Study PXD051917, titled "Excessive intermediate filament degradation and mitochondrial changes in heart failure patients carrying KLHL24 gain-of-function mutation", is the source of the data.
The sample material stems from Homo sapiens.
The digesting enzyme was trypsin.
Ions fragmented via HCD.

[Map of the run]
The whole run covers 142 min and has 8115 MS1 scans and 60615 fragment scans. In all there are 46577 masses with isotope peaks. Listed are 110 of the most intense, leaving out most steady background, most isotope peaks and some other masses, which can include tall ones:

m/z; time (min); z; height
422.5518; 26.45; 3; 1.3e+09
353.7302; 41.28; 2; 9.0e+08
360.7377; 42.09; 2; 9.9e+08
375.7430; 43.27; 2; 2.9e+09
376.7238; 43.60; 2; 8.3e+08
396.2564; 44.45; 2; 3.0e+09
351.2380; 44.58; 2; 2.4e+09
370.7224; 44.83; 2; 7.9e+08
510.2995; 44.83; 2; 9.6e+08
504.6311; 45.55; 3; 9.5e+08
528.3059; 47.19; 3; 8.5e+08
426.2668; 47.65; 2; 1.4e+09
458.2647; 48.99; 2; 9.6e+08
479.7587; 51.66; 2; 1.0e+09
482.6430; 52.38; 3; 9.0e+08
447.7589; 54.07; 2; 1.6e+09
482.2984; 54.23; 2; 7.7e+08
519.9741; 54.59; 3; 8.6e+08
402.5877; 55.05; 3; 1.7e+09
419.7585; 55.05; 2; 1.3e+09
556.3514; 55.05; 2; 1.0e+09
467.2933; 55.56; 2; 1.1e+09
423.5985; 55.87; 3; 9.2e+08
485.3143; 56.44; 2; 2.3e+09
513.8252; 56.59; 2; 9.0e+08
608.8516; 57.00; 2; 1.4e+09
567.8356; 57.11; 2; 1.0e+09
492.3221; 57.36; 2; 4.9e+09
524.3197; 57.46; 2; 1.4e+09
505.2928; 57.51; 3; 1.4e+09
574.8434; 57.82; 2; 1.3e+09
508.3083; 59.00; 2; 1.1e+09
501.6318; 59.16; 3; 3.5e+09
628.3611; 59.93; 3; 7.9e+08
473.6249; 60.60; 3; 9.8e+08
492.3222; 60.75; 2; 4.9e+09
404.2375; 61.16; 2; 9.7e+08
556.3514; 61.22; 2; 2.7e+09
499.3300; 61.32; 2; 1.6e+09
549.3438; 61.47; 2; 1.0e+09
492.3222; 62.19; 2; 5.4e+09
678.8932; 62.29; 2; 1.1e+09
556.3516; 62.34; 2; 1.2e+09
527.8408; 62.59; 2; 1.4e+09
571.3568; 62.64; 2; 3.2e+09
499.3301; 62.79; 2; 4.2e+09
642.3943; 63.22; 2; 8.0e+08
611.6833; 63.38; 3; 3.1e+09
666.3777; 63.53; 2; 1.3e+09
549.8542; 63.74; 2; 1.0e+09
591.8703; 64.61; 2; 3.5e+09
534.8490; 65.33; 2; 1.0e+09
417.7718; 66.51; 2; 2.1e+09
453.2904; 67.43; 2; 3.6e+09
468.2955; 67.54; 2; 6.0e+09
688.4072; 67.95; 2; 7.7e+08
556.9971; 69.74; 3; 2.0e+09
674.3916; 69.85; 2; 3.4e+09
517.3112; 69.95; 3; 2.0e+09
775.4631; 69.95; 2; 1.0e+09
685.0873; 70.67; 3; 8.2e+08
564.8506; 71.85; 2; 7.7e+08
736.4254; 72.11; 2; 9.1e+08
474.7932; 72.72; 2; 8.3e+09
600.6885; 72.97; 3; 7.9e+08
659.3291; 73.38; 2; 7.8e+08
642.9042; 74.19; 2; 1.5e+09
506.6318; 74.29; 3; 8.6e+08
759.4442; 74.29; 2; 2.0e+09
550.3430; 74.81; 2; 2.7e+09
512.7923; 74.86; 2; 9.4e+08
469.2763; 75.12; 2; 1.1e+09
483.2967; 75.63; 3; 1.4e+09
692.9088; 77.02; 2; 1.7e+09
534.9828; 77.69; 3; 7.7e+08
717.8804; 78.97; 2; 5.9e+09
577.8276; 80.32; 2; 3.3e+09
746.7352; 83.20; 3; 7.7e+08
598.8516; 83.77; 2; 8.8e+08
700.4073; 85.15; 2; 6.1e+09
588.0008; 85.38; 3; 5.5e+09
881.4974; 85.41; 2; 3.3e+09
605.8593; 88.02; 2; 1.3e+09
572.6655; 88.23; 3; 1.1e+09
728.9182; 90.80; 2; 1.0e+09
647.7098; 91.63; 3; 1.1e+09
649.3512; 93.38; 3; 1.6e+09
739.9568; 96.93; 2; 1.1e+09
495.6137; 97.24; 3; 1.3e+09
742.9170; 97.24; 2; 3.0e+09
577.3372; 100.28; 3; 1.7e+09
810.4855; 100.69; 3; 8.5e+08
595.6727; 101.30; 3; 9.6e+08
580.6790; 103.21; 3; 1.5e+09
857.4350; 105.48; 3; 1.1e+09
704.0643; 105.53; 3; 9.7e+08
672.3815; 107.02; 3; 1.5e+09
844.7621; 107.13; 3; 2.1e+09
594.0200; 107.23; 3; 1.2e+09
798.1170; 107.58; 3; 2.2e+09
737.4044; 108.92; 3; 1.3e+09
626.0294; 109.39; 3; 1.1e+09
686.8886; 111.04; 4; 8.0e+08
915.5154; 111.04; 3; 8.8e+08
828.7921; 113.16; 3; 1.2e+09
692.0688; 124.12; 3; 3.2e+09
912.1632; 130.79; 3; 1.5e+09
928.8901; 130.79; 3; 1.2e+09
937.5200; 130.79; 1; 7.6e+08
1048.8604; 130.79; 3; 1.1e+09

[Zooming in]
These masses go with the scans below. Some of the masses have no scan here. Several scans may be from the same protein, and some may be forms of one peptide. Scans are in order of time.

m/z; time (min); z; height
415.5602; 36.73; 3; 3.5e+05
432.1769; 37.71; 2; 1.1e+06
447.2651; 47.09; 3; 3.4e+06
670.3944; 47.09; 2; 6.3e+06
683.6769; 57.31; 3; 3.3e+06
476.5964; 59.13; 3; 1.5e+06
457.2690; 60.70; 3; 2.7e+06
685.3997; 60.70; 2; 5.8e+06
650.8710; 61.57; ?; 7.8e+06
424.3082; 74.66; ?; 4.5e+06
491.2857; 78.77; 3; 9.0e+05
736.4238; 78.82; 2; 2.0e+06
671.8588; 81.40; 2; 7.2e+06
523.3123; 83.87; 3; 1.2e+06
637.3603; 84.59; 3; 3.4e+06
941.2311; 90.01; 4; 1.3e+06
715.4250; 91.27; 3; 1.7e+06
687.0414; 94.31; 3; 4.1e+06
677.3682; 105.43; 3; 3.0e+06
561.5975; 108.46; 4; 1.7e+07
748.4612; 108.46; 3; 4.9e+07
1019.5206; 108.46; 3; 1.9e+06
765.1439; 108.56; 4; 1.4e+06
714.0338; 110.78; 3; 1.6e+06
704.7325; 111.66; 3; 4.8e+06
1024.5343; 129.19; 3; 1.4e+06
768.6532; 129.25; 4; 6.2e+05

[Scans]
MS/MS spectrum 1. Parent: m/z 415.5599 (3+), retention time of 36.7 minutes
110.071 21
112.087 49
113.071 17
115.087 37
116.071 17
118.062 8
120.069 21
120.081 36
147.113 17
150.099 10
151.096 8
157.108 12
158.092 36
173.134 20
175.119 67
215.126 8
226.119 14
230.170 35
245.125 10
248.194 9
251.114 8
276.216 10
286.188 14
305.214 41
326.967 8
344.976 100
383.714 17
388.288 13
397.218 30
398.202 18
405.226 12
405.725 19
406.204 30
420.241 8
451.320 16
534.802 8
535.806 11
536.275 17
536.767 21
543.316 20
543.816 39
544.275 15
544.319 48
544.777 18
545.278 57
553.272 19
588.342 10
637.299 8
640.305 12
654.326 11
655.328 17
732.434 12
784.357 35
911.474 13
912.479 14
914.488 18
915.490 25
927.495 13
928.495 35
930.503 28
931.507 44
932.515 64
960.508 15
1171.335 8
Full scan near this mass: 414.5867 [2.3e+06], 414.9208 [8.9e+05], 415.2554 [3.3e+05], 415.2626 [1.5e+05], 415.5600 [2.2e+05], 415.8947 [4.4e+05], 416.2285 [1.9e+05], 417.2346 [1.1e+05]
What each peak is: 175.119 is y1 +R | 406.204 is y4 +GSS | 553.272 is y5 +F | 640.305 is y6 +S | 784.357 is y8 +GS | 420.241 is b5(2+) | 157.108 is y1-18 | 158.092 is y1-17 | 245.125 is y2-17 | 588.342 is b3-17 | 112.087 is immonium R-17 | 120.081 is immonium F | 305.214 is tag ion
Candidate peptides:
  [TMTpro]-RGSSFGSSR, probability 0.99

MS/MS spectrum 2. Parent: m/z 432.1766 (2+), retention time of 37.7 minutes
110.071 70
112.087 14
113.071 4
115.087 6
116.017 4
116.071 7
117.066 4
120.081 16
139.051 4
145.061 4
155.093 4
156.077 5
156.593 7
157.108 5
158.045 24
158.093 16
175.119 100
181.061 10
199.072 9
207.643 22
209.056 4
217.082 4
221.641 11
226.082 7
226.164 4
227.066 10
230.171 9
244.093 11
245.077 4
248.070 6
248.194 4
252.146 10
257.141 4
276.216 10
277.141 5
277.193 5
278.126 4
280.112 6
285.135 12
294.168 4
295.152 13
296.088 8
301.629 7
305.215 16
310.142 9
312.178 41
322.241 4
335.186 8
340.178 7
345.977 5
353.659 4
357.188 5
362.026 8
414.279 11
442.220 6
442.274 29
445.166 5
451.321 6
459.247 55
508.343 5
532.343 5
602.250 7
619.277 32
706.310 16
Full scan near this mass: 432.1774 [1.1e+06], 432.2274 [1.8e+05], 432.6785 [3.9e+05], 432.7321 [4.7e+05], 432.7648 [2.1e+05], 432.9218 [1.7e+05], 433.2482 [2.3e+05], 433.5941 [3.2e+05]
What each peak is: no assignments
Candidate peptides: unidentified

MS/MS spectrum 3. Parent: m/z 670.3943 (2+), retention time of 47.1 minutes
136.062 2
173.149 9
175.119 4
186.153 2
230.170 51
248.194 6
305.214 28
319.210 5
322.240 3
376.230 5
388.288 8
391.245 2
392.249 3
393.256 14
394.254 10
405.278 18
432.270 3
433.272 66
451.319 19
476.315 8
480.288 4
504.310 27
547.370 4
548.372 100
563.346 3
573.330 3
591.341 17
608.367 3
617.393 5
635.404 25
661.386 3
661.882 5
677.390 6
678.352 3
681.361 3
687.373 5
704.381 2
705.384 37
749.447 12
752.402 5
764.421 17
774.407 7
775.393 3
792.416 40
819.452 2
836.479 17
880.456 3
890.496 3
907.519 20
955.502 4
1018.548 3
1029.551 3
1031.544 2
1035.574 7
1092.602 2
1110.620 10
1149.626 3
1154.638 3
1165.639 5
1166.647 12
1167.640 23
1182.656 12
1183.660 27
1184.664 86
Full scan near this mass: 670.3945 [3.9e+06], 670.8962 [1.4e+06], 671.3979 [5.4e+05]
What each peak is: 451.319 is y1 +K[TMTpro] | 548.372 is y2 +P | 635.404 is y3 +S | 749.447 is y4 +N | 836.479 is y5 +S | 907.519 is y6 +A | 433.272 is b1 +[TMTpro]-Q | 504.310 is b2 +A | 591.341 is b3 +S | 705.384 is b4 +N | 792.416 is b5 +S | 617.393 is y3-18 | 819.452 is y5-17 | 890.496 is y6-17 | 573.330 is b3-18 | 687.373 is b4-18 | 774.407 is b5-18 | 775.393 is b5-17 | 405.278 is a1 | 476.315 is a2 | 563.346 is a3 | 677.390 is a4 | 764.421 is a5 | 661.386 is precursor-18(2+) | 661.882 is precursor-17(2+) | 305.214 is tag ion
Candidate peptides:
  [TMTpro]-QASNSPK[TMTpro], probability 0.99

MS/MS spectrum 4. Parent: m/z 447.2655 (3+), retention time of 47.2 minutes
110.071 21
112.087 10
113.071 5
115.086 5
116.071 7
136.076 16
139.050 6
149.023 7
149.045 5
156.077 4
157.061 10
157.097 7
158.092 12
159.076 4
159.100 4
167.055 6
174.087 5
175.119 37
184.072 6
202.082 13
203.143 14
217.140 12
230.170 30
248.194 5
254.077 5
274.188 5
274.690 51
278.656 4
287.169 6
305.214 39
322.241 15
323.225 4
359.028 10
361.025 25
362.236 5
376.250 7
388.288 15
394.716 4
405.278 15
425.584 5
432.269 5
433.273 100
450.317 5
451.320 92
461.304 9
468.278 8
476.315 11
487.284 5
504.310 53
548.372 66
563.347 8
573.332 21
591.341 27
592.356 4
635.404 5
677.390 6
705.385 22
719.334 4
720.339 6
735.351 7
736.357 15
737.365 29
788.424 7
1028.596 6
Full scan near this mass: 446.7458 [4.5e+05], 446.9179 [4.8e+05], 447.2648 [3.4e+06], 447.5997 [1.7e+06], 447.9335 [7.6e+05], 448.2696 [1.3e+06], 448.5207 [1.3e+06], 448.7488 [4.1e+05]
Same neutral mass as scan 3, at another charge and at about the same time. Shared peaks include scan 3's b1, b2, b3, b4, y1, y2 and y3.
What each peak is: 451.320 is y1 +K[TMTpro] | 548.372 is y2 +P | 274.690 is y2(2+) | 635.404 is y3 +S | 433.273 is b1 +[TMTpro]-Q | 504.310 is b2 +A | 591.341 is b3 +S | 705.385 is b4 +N | 487.284 is b2-17 | 573.332 is b3-18 | 405.278 is a1 | 476.315 is a2 | 563.347 is a3 | 677.390 is a4 | 159.076 is internal AS | 174.087 is internal SN-28 | 184.072 is internal SN-18 | 202.082 is internal SN | 305.214 is tag ion
Candidate peptides:
  [TMTpro]-QASNSPK[TMTpro], probability 0.99

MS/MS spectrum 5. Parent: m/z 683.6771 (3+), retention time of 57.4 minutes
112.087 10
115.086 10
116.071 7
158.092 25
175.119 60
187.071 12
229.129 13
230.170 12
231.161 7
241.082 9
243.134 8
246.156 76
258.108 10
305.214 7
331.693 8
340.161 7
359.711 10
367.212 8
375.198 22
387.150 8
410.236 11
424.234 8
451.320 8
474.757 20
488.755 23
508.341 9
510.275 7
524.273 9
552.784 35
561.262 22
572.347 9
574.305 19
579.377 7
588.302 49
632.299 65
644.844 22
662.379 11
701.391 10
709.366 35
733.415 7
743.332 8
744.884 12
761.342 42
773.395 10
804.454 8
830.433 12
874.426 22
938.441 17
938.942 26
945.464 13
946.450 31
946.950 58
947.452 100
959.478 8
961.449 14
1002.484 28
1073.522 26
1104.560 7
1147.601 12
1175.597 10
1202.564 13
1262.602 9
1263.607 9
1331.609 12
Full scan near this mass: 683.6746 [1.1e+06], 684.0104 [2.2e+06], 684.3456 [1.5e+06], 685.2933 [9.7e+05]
What each peak is: 175.119 is y1 +R | 246.156 is y2 +A | 375.198 is y3 +E | 561.262 is y5 +GE | 632.299 is y6 +A | 761.342 is y7 +E | 874.426 is y8 +L | 945.464 is y9 +A | 1002.484 is y10 +G | 1073.522 is y11 +A | 1202.564 is y12 +E | 1331.609 is y13 +E | 231.161 is b1(2+) +[TMTpro]-R | 359.711 is b3(2+) +QE | 424.234 is b4(2+) +E | 488.755 is b5(2+) +E | 524.273 is b6(2+) +A | 1104.560 is b7 +G | 552.784 is b7(2+) | 1175.597 is b8 +A | 588.302 is b8(2+) | 644.844 is b9(2+) +L | 709.366 is b10(2+) +E | 744.884 is b11(2+) +A | 773.395 is b12(2+) +G | 158.092 is y1-17 | 229.129 is y2-17 | 743.332 is y7-18 | 572.347 is b2-17 | 701.391 is b3-17 | 830.433 is b4-17 | 959.478 is b5-17 | 1147.601 is a8 | 187.071 is internal GE | 243.134 is internal LE | 258.108 is internal QE | 387.150 is internal QEE | 112.087 is immonium R-17 | 305.214 is tag ion
Candidate peptides:
  [TMTpro]-RQEEEAGALEAGEEAR, probability 0.99

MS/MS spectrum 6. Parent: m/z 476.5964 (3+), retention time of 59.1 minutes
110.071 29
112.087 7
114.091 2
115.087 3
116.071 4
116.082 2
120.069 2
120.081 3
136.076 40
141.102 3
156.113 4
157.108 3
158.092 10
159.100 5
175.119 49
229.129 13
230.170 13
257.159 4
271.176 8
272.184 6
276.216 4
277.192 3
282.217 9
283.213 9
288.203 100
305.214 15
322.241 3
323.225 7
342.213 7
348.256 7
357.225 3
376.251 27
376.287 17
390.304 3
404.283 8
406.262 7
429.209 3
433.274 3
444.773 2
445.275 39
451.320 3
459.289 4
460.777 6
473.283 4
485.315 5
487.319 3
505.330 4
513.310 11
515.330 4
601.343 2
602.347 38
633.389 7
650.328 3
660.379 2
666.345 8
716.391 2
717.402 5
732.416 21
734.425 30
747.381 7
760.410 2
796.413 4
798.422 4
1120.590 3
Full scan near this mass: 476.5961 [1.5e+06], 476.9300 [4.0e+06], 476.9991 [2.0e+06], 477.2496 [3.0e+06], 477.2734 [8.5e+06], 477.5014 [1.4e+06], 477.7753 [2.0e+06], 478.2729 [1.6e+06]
What each peak is: 175.119 is y1 +R | 288.203 is y2 +L | 650.328 is y6 | 747.381 is y7 +P | 376.251 is b1 +[TMTpro]-A | 513.310 is b2 +H | 257.159 is b2(2+) | 157.108 is y1-18 | 158.092 is y1-17 | 271.176 is y2-17 | 357.225 is y3-18 | 348.256 is a1 | 485.315 is a2 | 110.071 is immonium H | 112.087 is immonium R-17 | 305.214 is tag ion
Candidate peptides:
  [TMTpro]-AHPAPSMGSLR, probability 0.98

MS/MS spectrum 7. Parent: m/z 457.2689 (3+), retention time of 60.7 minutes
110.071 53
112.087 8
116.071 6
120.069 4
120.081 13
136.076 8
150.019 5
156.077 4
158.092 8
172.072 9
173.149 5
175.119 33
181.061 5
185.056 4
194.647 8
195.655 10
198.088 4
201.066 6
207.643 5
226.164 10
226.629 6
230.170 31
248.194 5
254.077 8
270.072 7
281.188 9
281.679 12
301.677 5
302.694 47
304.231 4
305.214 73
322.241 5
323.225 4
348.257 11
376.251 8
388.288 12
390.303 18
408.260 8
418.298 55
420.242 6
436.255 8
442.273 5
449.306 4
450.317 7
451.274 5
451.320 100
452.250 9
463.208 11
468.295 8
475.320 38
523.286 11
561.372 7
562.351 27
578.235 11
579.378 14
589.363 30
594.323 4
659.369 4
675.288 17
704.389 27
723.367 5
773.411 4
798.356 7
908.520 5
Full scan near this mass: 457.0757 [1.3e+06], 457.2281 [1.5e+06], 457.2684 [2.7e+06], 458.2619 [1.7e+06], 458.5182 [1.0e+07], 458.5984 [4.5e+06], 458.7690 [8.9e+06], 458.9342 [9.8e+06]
What each peak is: 451.320 is y1 +K[TMTpro] | 226.164 is y1(2+) | 579.378 is y2 +Q | 418.298 is b1 +[TMTpro]-L | 475.320 is b2 +G | 589.363 is b3 +N | 704.389 is b4 +D | 562.351 is y2-17 | 281.679 is y2-17(2+) | 773.411 is b5-18 | 390.303 is a1 | 561.372 is a3 | 305.214 is tag ion
Candidate peptides:
  [TMTpro]-LGNDSQK[TMTpro], probability 0.99

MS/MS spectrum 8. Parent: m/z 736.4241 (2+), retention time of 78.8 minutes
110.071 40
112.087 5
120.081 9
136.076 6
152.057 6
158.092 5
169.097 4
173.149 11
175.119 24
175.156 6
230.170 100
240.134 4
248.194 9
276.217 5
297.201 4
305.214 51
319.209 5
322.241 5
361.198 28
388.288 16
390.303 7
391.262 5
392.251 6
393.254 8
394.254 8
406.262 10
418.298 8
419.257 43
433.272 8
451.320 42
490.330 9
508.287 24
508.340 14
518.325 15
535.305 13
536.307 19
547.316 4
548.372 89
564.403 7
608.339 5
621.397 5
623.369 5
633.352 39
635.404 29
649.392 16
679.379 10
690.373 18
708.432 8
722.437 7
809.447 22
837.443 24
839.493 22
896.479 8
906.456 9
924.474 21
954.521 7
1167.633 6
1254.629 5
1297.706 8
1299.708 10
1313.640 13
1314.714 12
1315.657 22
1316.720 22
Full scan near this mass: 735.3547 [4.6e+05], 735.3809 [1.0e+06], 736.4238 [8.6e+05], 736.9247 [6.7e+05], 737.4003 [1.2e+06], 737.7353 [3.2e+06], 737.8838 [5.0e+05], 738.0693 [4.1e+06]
What each peak is: 451.320 is y1 +K[TMTpro] | 548.372 is y2 +P | 635.404 is y3 +S | 839.493 is y5 +GF | 954.521 is y6 +D | 419.257 is b1 +[TMTpro]-N | 518.325 is b2 +V | 633.352 is b3 +D | 690.373 is b4 +G | 837.443 is b5 +F | 924.474 is b6 +S | 906.456 is b6-18 | 391.262 is a1 | 490.330 is a2 | 809.447 is a5 | 896.479 is a6 | 120.081 is immonium F | 305.214 is tag ion
Candidate peptides:
  [TMTpro]-NVDGFSPK[TMTpro], probability 0.99

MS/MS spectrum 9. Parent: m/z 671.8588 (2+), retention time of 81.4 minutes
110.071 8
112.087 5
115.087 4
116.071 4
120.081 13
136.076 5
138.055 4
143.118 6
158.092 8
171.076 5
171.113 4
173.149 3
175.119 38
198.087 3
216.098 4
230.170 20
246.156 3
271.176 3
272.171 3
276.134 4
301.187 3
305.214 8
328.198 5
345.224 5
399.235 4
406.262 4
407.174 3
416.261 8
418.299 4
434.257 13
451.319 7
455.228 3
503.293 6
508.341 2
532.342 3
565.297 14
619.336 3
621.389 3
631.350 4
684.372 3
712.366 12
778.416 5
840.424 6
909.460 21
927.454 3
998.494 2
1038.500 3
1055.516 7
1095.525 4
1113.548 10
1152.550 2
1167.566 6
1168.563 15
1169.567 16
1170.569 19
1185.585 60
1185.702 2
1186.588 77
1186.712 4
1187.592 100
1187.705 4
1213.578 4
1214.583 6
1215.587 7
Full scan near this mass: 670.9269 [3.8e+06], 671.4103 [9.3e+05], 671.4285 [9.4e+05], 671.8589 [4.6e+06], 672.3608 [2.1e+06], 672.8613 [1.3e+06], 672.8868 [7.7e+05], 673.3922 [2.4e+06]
What each peak is: 175.119 is y1 +R | 345.224 is y3 +GI | 416.261 is y4 +A | 503.293 is y5 +S | 631.350 is y6 +Q | 778.416 is y7 +F | 909.460 is y8 +M | 434.257 is b1 +[TMTpro]-E | 565.297 is b2 +M | 712.366 is b3 +F | 840.424 is b4 +Q | 927.454 is b5 +S | 998.494 is b6 +A | 1055.516 is b7 +G | 158.092 is y1-17 | 271.176 is y2-17 | 328.198 is y3-17 | 399.235 is y4-17 | 406.262 is a1 | 684.372 is a3 | 198.087 is internal SAG-18 | 216.098 is internal SAG | 407.174 is internal MFQ | 112.087 is immonium R-17 | 120.081 is immonium F | 305.214 is tag ion
Candidate peptides:
  [TMTpro]-EMFQSAGIR, probability 0.99

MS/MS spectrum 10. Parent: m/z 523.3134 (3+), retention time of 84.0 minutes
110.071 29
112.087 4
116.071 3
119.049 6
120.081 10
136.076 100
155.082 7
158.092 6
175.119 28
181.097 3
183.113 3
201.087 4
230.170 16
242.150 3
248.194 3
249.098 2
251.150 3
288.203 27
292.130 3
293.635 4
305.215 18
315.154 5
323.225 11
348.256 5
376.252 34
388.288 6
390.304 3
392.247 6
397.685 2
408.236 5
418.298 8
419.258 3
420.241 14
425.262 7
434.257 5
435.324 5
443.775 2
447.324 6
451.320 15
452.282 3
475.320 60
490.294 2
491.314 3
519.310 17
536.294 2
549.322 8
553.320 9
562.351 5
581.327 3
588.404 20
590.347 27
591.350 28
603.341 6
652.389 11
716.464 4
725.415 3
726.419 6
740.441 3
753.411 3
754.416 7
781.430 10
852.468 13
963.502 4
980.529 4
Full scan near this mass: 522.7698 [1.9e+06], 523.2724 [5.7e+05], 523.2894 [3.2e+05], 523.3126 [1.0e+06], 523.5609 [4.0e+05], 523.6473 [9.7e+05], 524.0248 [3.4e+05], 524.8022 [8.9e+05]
What each peak is: 175.119 is y1 +R | 288.203 is y2 +L | 425.262 is y3 +H | 553.320 is y4 +Q | 652.389 is y5 +V | 781.430 is y6 +E | 852.468 is y7 +A | 980.529 is y8 +Q | 376.252 is b1 +[TMTpro]-A | 475.320 is b2 +V | 588.404 is b3 +L | 716.464 is b4 +Q | 158.092 is y1-17 | 408.236 is y3-17 | 536.294 is y4-17 | 963.502 is y8-17 | 348.256 is a1 | 447.324 is a2 | 201.087 is internal AE | 242.150 is internal LQ | 251.150 is internal HL | 110.071 is immonium H | 112.087 is immonium R-17 | 305.215 is tag ion
Candidate peptides:
  [TMTpro]-AVLQAEVQHLR, probability 0.99

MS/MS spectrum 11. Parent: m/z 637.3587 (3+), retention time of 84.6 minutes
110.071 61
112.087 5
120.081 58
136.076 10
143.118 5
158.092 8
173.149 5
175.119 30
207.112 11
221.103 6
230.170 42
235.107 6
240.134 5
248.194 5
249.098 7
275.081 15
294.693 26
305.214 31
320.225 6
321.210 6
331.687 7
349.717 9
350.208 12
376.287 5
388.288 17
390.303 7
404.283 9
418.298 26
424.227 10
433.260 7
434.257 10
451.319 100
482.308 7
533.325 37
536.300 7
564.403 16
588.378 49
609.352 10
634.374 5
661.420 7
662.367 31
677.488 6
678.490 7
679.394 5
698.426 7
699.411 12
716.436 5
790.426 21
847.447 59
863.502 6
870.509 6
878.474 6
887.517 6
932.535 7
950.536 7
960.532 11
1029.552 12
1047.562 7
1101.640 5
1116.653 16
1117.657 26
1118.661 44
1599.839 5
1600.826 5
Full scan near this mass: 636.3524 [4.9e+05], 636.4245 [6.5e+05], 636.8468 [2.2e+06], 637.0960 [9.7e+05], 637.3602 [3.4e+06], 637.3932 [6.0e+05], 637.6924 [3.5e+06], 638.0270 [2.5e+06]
What each peak is: 451.319 is y1 +K[TMTpro] | 588.378 is y2 +H | 294.693 is y2(2+) | 716.436 is y3 +Q | 863.502 is y4 +F | 950.536 is y5 +S | 418.298 is b1 +[TMTpro]-L | 533.325 is b2 +D | 662.367 is b3 +E | 790.426 is b4 +Q | 847.447 is b5 +G | 960.532 is b6 +L | 1047.562 is b7 +S | 698.426 is y3-18 | 699.411 is y3-17 | 350.208 is y3-17(2+) | 1029.552 is b7-18 | 390.303 is a1 | 634.374 is a3 | 932.535 is a6 | 207.112 is internal SF-28 | 235.107 is internal SF | 110.071 is immonium H | 120.081 is immonium F | 305.214 is tag ion
Candidate peptides:
  [TMTpro]-LDEQGLSFQHK[TMTpro], probability 0.99

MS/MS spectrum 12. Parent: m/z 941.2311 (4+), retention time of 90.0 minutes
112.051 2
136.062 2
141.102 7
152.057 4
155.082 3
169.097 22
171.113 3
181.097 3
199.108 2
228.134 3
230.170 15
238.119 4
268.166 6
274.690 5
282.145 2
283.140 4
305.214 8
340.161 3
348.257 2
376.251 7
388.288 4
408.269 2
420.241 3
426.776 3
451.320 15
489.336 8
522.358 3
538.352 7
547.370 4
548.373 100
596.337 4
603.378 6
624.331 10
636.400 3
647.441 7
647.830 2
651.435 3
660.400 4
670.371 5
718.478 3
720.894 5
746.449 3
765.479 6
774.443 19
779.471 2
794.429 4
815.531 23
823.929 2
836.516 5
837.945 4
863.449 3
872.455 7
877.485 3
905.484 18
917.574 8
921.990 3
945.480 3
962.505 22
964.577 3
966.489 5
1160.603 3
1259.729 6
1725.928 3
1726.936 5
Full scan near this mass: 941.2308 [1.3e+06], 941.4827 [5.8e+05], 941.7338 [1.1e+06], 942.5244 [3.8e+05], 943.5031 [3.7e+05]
What each peak is: 451.320 is y1 +K[TMTpro] | 548.373 is y2 +P | 274.690 is y2(2+) | 647.441 is y3 +V | 718.478 is y4 +A | 815.531 is y5 +P | 408.269 is y5(2+) | 376.251 is b1 +[TMTpro]-A | 489.336 is b2 +I | 603.378 is b3 +N | 660.400 is b4 +G | 774.443 is b5 +N | 905.484 is b6 +M | 962.505 is b7 +G | 1160.603 is b9 +PT | 945.480 is b7-17 | 348.257 is a1 | 746.449 is a5 | 877.485 is a6 | 141.102 is internal PA-28 | 155.082 is internal GP | 169.097 is internal PA | 171.113 is internal AV | 181.097 is internal PT-18 | 199.108 is internal PT | 228.134 is internal IN | 268.166 is internal PAV | 283.140 is internal PAN | 340.161 is internal GPAN | 305.214 is tag ion
Candidate peptides:
  [TMTpro]-AINGNMGPTTSLNASNSNETGGGGPANGTPAVPK[TMTpro], probability 0.90

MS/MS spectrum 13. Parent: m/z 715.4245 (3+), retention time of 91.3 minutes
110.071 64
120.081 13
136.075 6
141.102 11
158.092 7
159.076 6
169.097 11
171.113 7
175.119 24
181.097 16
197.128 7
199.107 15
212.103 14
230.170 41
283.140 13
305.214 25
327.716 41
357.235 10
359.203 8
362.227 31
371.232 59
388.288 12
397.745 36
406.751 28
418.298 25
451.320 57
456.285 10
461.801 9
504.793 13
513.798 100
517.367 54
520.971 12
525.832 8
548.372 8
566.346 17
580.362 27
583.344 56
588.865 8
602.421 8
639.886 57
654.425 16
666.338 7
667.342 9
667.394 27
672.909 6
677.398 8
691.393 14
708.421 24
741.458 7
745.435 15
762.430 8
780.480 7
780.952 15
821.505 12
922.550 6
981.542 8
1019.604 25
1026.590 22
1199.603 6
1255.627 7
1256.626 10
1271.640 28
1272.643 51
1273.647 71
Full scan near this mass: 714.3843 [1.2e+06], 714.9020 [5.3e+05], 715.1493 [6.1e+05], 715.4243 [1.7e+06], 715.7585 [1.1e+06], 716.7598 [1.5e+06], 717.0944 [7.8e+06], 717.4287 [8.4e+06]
What each peak is: 451.320 is y1 +K[TMTpro] | 580.362 is y2 +E | 708.421 is y3 +Q | 821.505 is y4 +I | 922.550 is y5 +T | 1019.604 is y6 +P | 418.298 is b1 +[TMTpro]-L | 517.367 is b2 +V | 654.425 is b3 +H | 327.716 is b3(2+) | 741.458 is b4 +S | 371.232 is b4(2+) | 406.751 is b5(2+) +A | 456.285 is b6(2+) +V | 1026.590 is b7 +D | 513.798 is b7(2+) | 691.393 is y3-17 | 362.227 is b4-18(2+) | 397.745 is b5-18(2+) | 504.793 is b7-18(2+) | 159.076 is internal SA | 171.113 is internal AV | 181.097 is internal PT-18 | 197.128 is internal VP | 199.107 is internal PT | 110.071 is immonium H | 305.214 is tag ion
Candidate peptides:
  [TMTpro]-LVHSAVDVPTIQEK[TMTpro], probability 0.99

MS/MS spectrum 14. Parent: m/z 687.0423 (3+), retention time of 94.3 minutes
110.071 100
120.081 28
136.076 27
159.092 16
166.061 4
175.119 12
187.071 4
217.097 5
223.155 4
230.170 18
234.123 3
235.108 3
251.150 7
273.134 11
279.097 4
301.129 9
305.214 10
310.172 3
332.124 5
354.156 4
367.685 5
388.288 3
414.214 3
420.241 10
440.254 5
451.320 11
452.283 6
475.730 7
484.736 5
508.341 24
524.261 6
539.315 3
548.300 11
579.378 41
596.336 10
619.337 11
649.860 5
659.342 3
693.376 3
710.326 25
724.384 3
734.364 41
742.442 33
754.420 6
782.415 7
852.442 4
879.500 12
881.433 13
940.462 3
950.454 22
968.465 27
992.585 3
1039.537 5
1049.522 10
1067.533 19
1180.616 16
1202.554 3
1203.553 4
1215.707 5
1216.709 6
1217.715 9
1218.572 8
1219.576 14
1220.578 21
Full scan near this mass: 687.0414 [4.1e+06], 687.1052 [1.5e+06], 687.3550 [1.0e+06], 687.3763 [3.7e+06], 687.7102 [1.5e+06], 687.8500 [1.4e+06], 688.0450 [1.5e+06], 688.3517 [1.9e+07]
What each peak is: 451.320 is y1 +K[TMTpro] | 508.341 is y2 +G | 579.378 is y3 +A | 742.442 is y4 +Y | 879.500 is y5 +H | 440.254 is y5(2+) | 992.585 is y6 +L | 420.241 is b1 +[TMTpro]-D | 548.300 is b2 +Q | 619.337 is b3 +A | 734.364 is b4 +D | 881.433 is b5 +F | 968.465 is b6 +S | 1067.533 is b7 +V | 1180.616 is b8 +L | 659.342 is b9(2+) +H | 950.454 is b6-18 | 1049.522 is b7-18 | 1039.537 is a7 | 187.071 is internal AD | 217.097 is internal FS-18 | 223.155 is internal LH-28 | 235.108 is internal FS | 251.150 is internal LH | 273.134 is internal HY-28 | 301.129 is internal HY | 414.214 is internal LHY | 110.071 is immonium H | 120.081 is immonium F | 136.076 is immonium Y | 305.214 is tag ion
Candidate peptides:
  [TMTpro]-DQADFSVLHYAGK[TMTpro], probability 0.99

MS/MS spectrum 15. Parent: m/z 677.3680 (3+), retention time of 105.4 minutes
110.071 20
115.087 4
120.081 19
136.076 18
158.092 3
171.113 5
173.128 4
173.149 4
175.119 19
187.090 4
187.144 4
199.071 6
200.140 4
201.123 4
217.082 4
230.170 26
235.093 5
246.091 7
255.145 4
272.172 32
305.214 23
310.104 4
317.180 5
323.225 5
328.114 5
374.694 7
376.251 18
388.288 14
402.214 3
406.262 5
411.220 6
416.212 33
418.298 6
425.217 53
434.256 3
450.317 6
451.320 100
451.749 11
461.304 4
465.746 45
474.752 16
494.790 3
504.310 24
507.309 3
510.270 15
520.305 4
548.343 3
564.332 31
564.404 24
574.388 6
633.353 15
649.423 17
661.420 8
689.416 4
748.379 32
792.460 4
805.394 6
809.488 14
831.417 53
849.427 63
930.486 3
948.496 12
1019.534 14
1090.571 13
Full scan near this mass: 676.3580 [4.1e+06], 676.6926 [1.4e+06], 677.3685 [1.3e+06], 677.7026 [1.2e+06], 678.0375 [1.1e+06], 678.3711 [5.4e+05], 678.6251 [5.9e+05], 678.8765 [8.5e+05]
What each peak is: 451.320 is y1 +K[TMTpro] | 564.404 is y2 +I | 809.488 is y4 +MN | 376.251 is b1 +[TMTpro]-A | 504.310 is b2 +Q | 633.353 is b3 +E | 748.379 is b4 +D | 849.427 is b5 +T | 948.496 is b6 +V | 1019.534 is b7 +A | 1090.571 is b8 +A | 661.420 is y3-17 | 792.460 is y4-17 | 831.417 is b5-18 | 930.486 is b6-18 | 171.113 is internal VA | 173.128 is internal TV-28 | 199.071 is internal DT-18 | 201.123 is internal TV | 217.082 is internal DT | 246.091 is internal MN | 305.214 is tag ion
Candidate peptides:
  [TMTpro]-AQEDTVAAMMNIK[TMTpro], probability 0.99

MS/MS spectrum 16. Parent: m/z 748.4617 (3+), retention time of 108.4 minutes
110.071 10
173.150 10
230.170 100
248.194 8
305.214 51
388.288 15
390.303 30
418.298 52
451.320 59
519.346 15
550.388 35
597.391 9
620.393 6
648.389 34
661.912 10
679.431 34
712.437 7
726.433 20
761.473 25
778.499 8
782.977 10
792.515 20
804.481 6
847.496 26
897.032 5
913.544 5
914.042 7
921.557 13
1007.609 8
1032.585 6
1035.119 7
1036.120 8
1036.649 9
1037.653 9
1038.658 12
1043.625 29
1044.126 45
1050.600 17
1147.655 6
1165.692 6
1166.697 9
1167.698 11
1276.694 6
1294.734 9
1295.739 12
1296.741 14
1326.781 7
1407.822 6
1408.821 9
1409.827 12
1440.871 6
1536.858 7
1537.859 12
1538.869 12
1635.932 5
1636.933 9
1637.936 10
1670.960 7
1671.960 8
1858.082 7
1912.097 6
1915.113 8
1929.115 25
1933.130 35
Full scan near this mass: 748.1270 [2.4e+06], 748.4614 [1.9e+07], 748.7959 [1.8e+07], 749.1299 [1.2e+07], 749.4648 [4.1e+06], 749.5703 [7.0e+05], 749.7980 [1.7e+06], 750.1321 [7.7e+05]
What each peak is: 451.320 is y1 +K[TMTpro] | 550.388 is y2 +V | 679.431 is y3 +E | 792.515 is y4 +I | 921.557 is y5 +E | 1050.600 is y6 +E | 913.544 is y10(2+) | 418.298 is b1 +[TMTpro]-I | 519.346 is b2 +T | 648.389 is b3 +E | 761.473 is b4 +L | 597.391 is b5(2+) +K[TMTpro] | 661.912 is b6(2+) +E | 726.433 is b7(2+) +E | 782.977 is b8(2+) +I | 847.496 is b9(2+) +E | 897.032 is b10(2+) +V | 1032.585 is y6-18 | 390.303 is a1 | 620.393 is a3 | 804.481 is internal ELK[TMTpro]E | 305.214 is tag ion | 914.042 is y10(2+) iso1
Candidate peptides:
  [TMTpro]-ITELK[TMTpro]EEIEVK[TMTpro], probability 0.99

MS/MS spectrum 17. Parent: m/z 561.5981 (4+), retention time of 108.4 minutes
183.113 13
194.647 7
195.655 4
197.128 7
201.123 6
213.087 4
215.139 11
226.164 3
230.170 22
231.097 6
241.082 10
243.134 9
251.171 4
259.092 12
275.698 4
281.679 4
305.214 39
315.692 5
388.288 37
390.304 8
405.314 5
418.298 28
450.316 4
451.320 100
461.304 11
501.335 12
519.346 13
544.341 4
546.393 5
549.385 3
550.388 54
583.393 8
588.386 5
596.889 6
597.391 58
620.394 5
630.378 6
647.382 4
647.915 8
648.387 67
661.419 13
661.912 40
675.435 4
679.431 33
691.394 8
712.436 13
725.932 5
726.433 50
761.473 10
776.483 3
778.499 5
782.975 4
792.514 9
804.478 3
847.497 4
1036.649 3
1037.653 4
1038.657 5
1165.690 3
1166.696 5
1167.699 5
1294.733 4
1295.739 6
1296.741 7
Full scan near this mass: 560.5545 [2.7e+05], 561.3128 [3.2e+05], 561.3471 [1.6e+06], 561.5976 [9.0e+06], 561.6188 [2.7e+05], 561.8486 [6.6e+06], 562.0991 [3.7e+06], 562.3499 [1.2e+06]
Same neutral mass as scan 16, at another charge and at about the same time. Recurring here: scan 16's b6(2+), b7(2+), b8(2+), b9(2+), y1, y2, y3 and y4.
What each peak is: 451.320 is y1 +K[TMTpro] | 226.164 is y1(2+) | 550.388 is y2 +V | 275.698 is y2(2+) | 679.431 is y3 +E | 792.514 is y4 +I | 418.298 is b1 +[TMTpro]-I | 519.346 is b2 +T | 648.387 is b3 +E | 761.473 is b4 +L | 597.391 is b5(2+) +K[TMTpro] | 661.912 is b6(2+) +E | 726.433 is b7(2+) +E | 782.975 is b8(2+) +I | 847.497 is b9(2+) +E | 661.419 is y3-18 | 501.335 is b2-18 | 630.378 is b3-18 | 588.386 is b5-18(2+) | 390.304 is a1 | 620.394 is a3 | 213.087 is internal TE-18 | 215.139 is internal EL-28 | 231.097 is internal TE | 241.082 is internal EE-18 | 243.134 is internal EL | 259.092 is internal EE | 546.393 is internal LK[TMTpro] | 675.435 is internal ELK[TMTpro] | 691.394 is internal K[TMTpro]EE | 776.483 is internal TELK[TMTpro] | 804.478 is internal ELK[TMTpro]E | 305.214 is tag ion
Candidate peptides:
  [TMTpro]-ITELK[TMTpro]EEIEVK[TMTpro], probability 0.99

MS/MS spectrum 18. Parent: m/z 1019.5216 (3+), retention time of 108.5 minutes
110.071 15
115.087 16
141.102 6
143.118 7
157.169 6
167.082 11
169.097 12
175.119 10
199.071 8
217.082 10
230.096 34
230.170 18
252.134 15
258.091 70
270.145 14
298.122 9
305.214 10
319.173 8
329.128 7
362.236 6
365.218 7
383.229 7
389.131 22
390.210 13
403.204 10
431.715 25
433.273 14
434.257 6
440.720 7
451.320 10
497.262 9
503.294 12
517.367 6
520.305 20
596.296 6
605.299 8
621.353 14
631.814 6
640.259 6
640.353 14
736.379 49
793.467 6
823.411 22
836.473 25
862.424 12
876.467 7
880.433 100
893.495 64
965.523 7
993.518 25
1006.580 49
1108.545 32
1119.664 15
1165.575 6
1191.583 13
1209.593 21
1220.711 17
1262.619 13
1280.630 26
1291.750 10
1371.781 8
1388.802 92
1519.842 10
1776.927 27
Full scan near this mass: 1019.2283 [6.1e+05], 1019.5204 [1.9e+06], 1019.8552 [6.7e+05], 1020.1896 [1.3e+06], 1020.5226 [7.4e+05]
What each peak is: 175.119 is y1 +R | 319.173 is y3 +GS | 390.210 is y4 +A | 503.294 is y5 +L | 640.353 is y6 +H | 836.473 is y8 +PV | 893.495 is y9 +G | 1006.580 is y10 +L | 1119.664 is y11 +I | 1220.711 is y12 +T | 1291.750 is y13 +A | 1388.802 is y14 +P | 1519.842 is y15 +M | 1776.927 is y17 +PC[Carbamidomethyl] | 362.236 is b1 +[TMTpro]-G | 433.273 is b2 +A | 520.305 is b3 +S | 621.353 is b4 +T | 736.379 is b5 +D | 823.411 is b6 +S | 880.433 is b7 +G | 993.518 is b8 +I | 1108.545 is b9 +D | 1209.593 is b10 +T | 1280.630 is b11 +A | 876.467 is y9-17 | 1371.781 is y14-17 | 862.424 is b7-18 | 1191.583 is b10-18 | 1262.619 is b11-18 | 965.523 is a8 | 141.102 is internal AP-28 | 169.097 is internal AP | 199.071 is internal TD-18 | 217.082 is internal TD | 230.096 is internal PC[Carbamidomethyl]-28 | 252.134 is internal TAP-18 | 258.091 is internal PC[Carbamidomethyl] | 270.145 is internal TAP | 329.128 is internal APC[Carbamidomethyl] | 383.229 is internal PATI | 389.131 is internal PC[Carbamidomethyl]M | 110.071 is immonium H | 305.214 is tag ion
Candidate peptides:
  [TMTpro]-GASTDSGIDTAPC[Carbamidomethyl]MPATILGPVHLAGSR, probability 0.99

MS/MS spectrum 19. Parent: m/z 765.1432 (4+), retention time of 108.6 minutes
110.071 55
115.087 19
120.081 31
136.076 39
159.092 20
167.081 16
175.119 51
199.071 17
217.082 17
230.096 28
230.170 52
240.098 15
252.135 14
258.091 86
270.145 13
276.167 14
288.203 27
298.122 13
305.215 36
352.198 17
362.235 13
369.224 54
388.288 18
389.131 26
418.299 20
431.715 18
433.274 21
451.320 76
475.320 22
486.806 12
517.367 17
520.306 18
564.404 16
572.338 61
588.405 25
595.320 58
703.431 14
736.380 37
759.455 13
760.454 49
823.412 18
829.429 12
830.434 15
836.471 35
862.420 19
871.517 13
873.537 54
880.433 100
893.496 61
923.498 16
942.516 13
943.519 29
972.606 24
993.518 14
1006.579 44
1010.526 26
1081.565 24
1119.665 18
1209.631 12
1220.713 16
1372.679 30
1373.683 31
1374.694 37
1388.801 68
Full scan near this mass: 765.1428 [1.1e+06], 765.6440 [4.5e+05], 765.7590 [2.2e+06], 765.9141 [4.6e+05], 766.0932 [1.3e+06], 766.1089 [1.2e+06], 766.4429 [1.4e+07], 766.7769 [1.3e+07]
What each peak is: 175.119 is y1 +R | 836.471 is y8 | 893.496 is y9 +G | 1006.579 is y10 +L | 1119.665 is y11 +I | 1220.713 is y12 +T | 1388.801 is y14 +PA | 362.235 is b1 +[TMTpro]-G | 433.274 is b2 +A | 520.306 is b3 +S | 736.380 is b5 +TD | 823.412 is b6 +S | 880.433 is b7 +G | 993.518 is b8 +I | 862.420 is b7-18 | 252.135 is internal TAP-18 | 270.145 is internal TAP | 389.131 is internal PC[Carbamidomethyl]M | 110.071 is immonium H | 305.215 is tag ion
Candidate peptides:
  [TMTpro]-GASTDSGIDTAPC[Carbamidomethyl]MPATILGPVHLAGSR via the M+1 peak, probability 0.99

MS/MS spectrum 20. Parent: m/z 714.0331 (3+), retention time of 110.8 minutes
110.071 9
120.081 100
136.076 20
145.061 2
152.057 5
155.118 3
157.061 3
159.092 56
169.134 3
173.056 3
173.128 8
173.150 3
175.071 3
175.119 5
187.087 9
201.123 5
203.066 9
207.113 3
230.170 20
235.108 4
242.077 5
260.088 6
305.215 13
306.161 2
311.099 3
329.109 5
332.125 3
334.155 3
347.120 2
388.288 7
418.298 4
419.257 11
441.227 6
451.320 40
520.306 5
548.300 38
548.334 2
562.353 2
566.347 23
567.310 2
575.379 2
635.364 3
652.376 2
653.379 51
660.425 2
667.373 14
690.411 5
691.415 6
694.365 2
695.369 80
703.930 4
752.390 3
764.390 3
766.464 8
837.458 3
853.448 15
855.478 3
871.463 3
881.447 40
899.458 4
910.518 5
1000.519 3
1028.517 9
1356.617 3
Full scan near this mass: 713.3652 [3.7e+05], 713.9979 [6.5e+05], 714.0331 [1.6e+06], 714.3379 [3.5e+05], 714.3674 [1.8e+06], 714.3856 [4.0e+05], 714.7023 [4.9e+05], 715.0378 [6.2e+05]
What each peak is: 451.320 is y1 +K[TMTpro] | 566.347 is y2 +D | 653.379 is y3 +S | 766.464 is y4 +L | 910.518 is y6 +GS | 419.257 is b1 +[TMTpro]-N | 548.300 is b2 +E | 695.369 is b3 +F | 881.447 is b4 +W | 1028.517 is b5 +F | 548.334 is y2-18 | 635.364 is y3-18 | 1356.617 is b9-18 | 520.306 is a2 | 667.373 is a3 | 853.448 is a4 | 1000.519 is a5 | 145.061 is internal GS | 173.056 is internal DG | 173.128 is internal SL-28 | 175.071 is internal SD-28 | 201.123 is internal SL | 203.066 is internal SD | 207.113 is internal FS-28 | 235.108 is internal FS | 242.077 is internal SDG-18 | 260.088 is internal SDG | 306.161 is internal FW-28 | 334.155 is internal FW | 347.120 is internal SDGS | 120.081 is immonium F | 159.092 is immonium W | 305.215 is tag ion
Candidate peptides:
  [TMTpro]-NEFWFSDGSLSDK[TMTpro], probability 0.99

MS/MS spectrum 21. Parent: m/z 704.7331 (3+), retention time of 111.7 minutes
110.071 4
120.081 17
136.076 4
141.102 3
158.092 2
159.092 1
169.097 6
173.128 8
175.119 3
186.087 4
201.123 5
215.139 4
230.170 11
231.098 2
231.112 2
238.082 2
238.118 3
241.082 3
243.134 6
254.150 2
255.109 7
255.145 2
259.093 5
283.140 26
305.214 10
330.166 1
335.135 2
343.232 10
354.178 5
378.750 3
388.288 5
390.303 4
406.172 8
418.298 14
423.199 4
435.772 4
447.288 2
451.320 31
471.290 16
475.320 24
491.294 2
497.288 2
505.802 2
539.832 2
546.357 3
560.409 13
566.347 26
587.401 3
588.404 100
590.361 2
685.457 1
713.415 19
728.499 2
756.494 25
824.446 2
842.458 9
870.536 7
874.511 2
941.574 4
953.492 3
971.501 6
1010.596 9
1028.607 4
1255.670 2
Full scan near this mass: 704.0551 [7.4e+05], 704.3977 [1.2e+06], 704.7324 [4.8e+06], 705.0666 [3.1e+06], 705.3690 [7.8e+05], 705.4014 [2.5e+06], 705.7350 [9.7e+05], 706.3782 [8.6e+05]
What each peak is: 451.320 is y1 +K[TMTpro] | 566.347 is y2 +D | 713.415 is y3 +F | 842.458 is y4 +E | 971.501 is y5 +E | 418.298 is b1 +[TMTpro]-I | 475.320 is b2 +G | 588.404 is b3 +L | 685.457 is b4 +P | 756.494 is b5 +A | 870.536 is b6 +N | 941.574 is b7 +A | 1028.607 is b8 +S | 824.446 is y4-18 | 953.492 is y5-18 | 1010.596 is b8-18 | 390.303 is a1 | 560.409 is a3 | 728.499 is a5 | 141.102 is internal PA-28 | 158.092 is internal AN-28 | 169.097 is internal PA | 173.128 is internal SL-28 | 186.087 is internal AN | 201.123 is internal SL | 215.139 is internal LE-28 | 231.098 is internal EE-28 | 241.082 is internal EE-18 | 243.134 is internal LE | 259.093 is internal EE | 283.140 is internal PAN | 330.166 is internal SLE | 354.178 is internal PANA | 120.081 is immonium F | 305.214 is tag ion
Candidate peptides:
  [TMTpro]-IGLPANASLEEFDK[TMTpro], probability 0.99

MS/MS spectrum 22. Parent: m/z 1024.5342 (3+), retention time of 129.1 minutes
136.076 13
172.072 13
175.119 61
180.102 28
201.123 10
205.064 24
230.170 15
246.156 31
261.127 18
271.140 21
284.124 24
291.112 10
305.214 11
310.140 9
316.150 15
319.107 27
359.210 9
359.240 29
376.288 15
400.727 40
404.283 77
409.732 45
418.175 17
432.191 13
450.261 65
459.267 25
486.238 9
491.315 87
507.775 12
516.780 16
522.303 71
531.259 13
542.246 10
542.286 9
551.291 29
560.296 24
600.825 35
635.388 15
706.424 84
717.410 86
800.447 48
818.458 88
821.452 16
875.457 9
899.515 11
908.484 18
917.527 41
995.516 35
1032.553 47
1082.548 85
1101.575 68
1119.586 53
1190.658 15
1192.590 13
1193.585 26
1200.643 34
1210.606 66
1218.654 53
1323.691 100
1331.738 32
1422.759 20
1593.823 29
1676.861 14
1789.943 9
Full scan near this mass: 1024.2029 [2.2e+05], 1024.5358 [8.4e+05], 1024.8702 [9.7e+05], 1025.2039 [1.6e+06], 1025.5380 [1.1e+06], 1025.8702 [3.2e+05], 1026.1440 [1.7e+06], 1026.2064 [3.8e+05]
What each peak is: 175.119 is y1 +R | 246.156 is y2 +A | 359.240 is y3 +L | 522.303 is y4 +Y | 635.388 is y5 +I | 706.424 is y6 +A | 821.452 is y7 +D | 908.484 is y8 +S | 995.516 is y9 +S | 1082.548 is y10 +S | 1210.606 is y11 +Q | 1323.691 is y12 +L | 1422.759 is y13 +V | 1593.823 is y15 +GN | 404.283 is b1 +[TMTpro]-V | 491.315 is b2 +S | 717.410 is b4 +PE | 818.458 is b5 +T | 917.527 is b6 +V | 1032.553 is b7 +D | 1119.586 is b8 +S | 1218.654 is b9 +V | 1331.738 is b10 +I | 1192.590 is y11-18 | 1193.585 is y11-17 | 1676.861 is y16-64 | 1789.943 is y17-64 | 800.447 is b5-18 | 899.515 is b6-18 | 1101.575 is b8-18 | 1200.643 is b9-18 | 376.288 is a1 | 1190.658 is a9 | 172.072 is internal GN | 201.123 is internal TV | 205.064 is internal M[Oxidation]G | 261.127 is internal IM[Oxidation] | 271.140 is internal GNV | 316.150 is internal TVD | 319.107 is internal M[Oxidation]GN | 418.175 is internal M[Oxidation]GNV | 432.191 is internal IM[Oxidation]GN | 542.246 is internal PETVD | 136.076 is immonium Y | 305.214 is tag ion
Candidate peptides:
  [TMTpro]-VSPETVDSVIM[Oxidation]GNVLQSSSDAIYLAR, probability 0.99

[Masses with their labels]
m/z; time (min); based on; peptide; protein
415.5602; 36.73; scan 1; [TMTpro]-RGSSFGSSR; SIPA1L2
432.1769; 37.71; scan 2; not assigned; -
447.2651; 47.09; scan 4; [TMTpro]-QASNSPK[TMTpro]; SIPA1L2
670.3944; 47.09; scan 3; [TMTpro]-QASNSPK[TMTpro]; SIPA1L2
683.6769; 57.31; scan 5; [TMTpro]-RQEEEAGALEAGEEAR; MYH14
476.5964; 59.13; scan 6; [TMTpro]-AHPAPSMGSLR; SIPA1L2
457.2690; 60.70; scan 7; [TMTpro]-LGNDSQK[TMTpro]; MOCS3
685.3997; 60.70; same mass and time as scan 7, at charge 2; [TMTpro]-LGNDSQK[TMTpro]; MOCS3
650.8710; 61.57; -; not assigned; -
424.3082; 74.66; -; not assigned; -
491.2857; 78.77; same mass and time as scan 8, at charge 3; [TMTpro]-NVDGFSPK[TMTpro]; TRNT1
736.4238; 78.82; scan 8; [TMTpro]-NVDGFSPK[TMTpro]; TRNT1
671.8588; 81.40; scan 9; [TMTpro]-EMFQSAGIR; TRNT1
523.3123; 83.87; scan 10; [TMTpro]-AVLQAEVQHLR; SIPA1L2
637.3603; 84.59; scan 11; [TMTpro]-LDEQGLSFQHK[TMTpro]; SIPA1L2
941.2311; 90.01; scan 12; [TMTpro]-AINGNMGPTTSLNASNSNETGGGGPANGTPAVPK[TMTpro]; SIPA1L2
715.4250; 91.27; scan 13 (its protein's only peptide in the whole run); [TMTpro]-LVHSAVDVPTIQEK[TMTpro]; ZMYND11 (rests on one peptide)
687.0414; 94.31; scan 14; [TMTpro]-DQADFSVLHYAGK[TMTpro]; MYH14
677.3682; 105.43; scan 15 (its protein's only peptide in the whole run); [TMTpro]-AQEDTVAAMMNIK[TMTpro]; OPHN1 (rests on one peptide)
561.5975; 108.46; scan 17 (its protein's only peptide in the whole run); [TMTpro]-ITELK[TMTpro]EEIEVK[TMTpro]; PFDN4 (rests on one peptide)
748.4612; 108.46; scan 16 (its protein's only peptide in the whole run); [TMTpro]-ITELK[TMTpro]EEIEVK[TMTpro]; PFDN4 (rests on one peptide)
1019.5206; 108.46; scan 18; [TMTpro]-GASTDSGIDTAPC[Carbamidomethyl]MPATILGPVHLAGSR; SIPA1L2
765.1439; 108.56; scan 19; [TMTpro]-GASTDSGIDTAPC[Carbamidomethyl]MPATILGPVHLAGSR via the M+1 peak; SIPA1L2
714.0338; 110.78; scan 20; [TMTpro]-NEFWFSDGSLSDK[TMTpro]; SIPA1L2
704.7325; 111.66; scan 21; [TMTpro]-IGLPANASLEEFDK[TMTpro]; TRNT1
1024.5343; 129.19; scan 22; [TMTpro]-VSPETVDSVIM[Oxidation]GNVLQSSSDAIYLAR; ACAA2
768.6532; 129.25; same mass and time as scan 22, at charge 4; [TMTpro]-VSPETVDSVIM[Oxidation]GNVLQSSSDAIYLAR; ACAA2

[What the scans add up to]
- Scans 1, 3, 4, 6, 10, 11, 12, 18, 19 and 20: 8 peptides of Signal-induced proliferation-associated 1-like protein 2 (SIPA1L2, Q9P2F8). These scans cover residues 40-73, 584-590, 598-608, 1260-1287, 1497-1505, 1533-1556 and 1680-1690 of its 1722 residues.
- Scans 5 and 14: 2 peptides of Myosin-14 (MYH14, Q7Z406). These scans cover residues 590-602 and 1396-1411 of its 1995 residues.
- Scans 8, 9 and 21: 3 peptides of CCA tRNA nucleotidyltransferase 1, mitochondrial (TRNT1, Q96Q11). These scans cover residues 91-99, 267-280 and 284-291 of its 434 residues.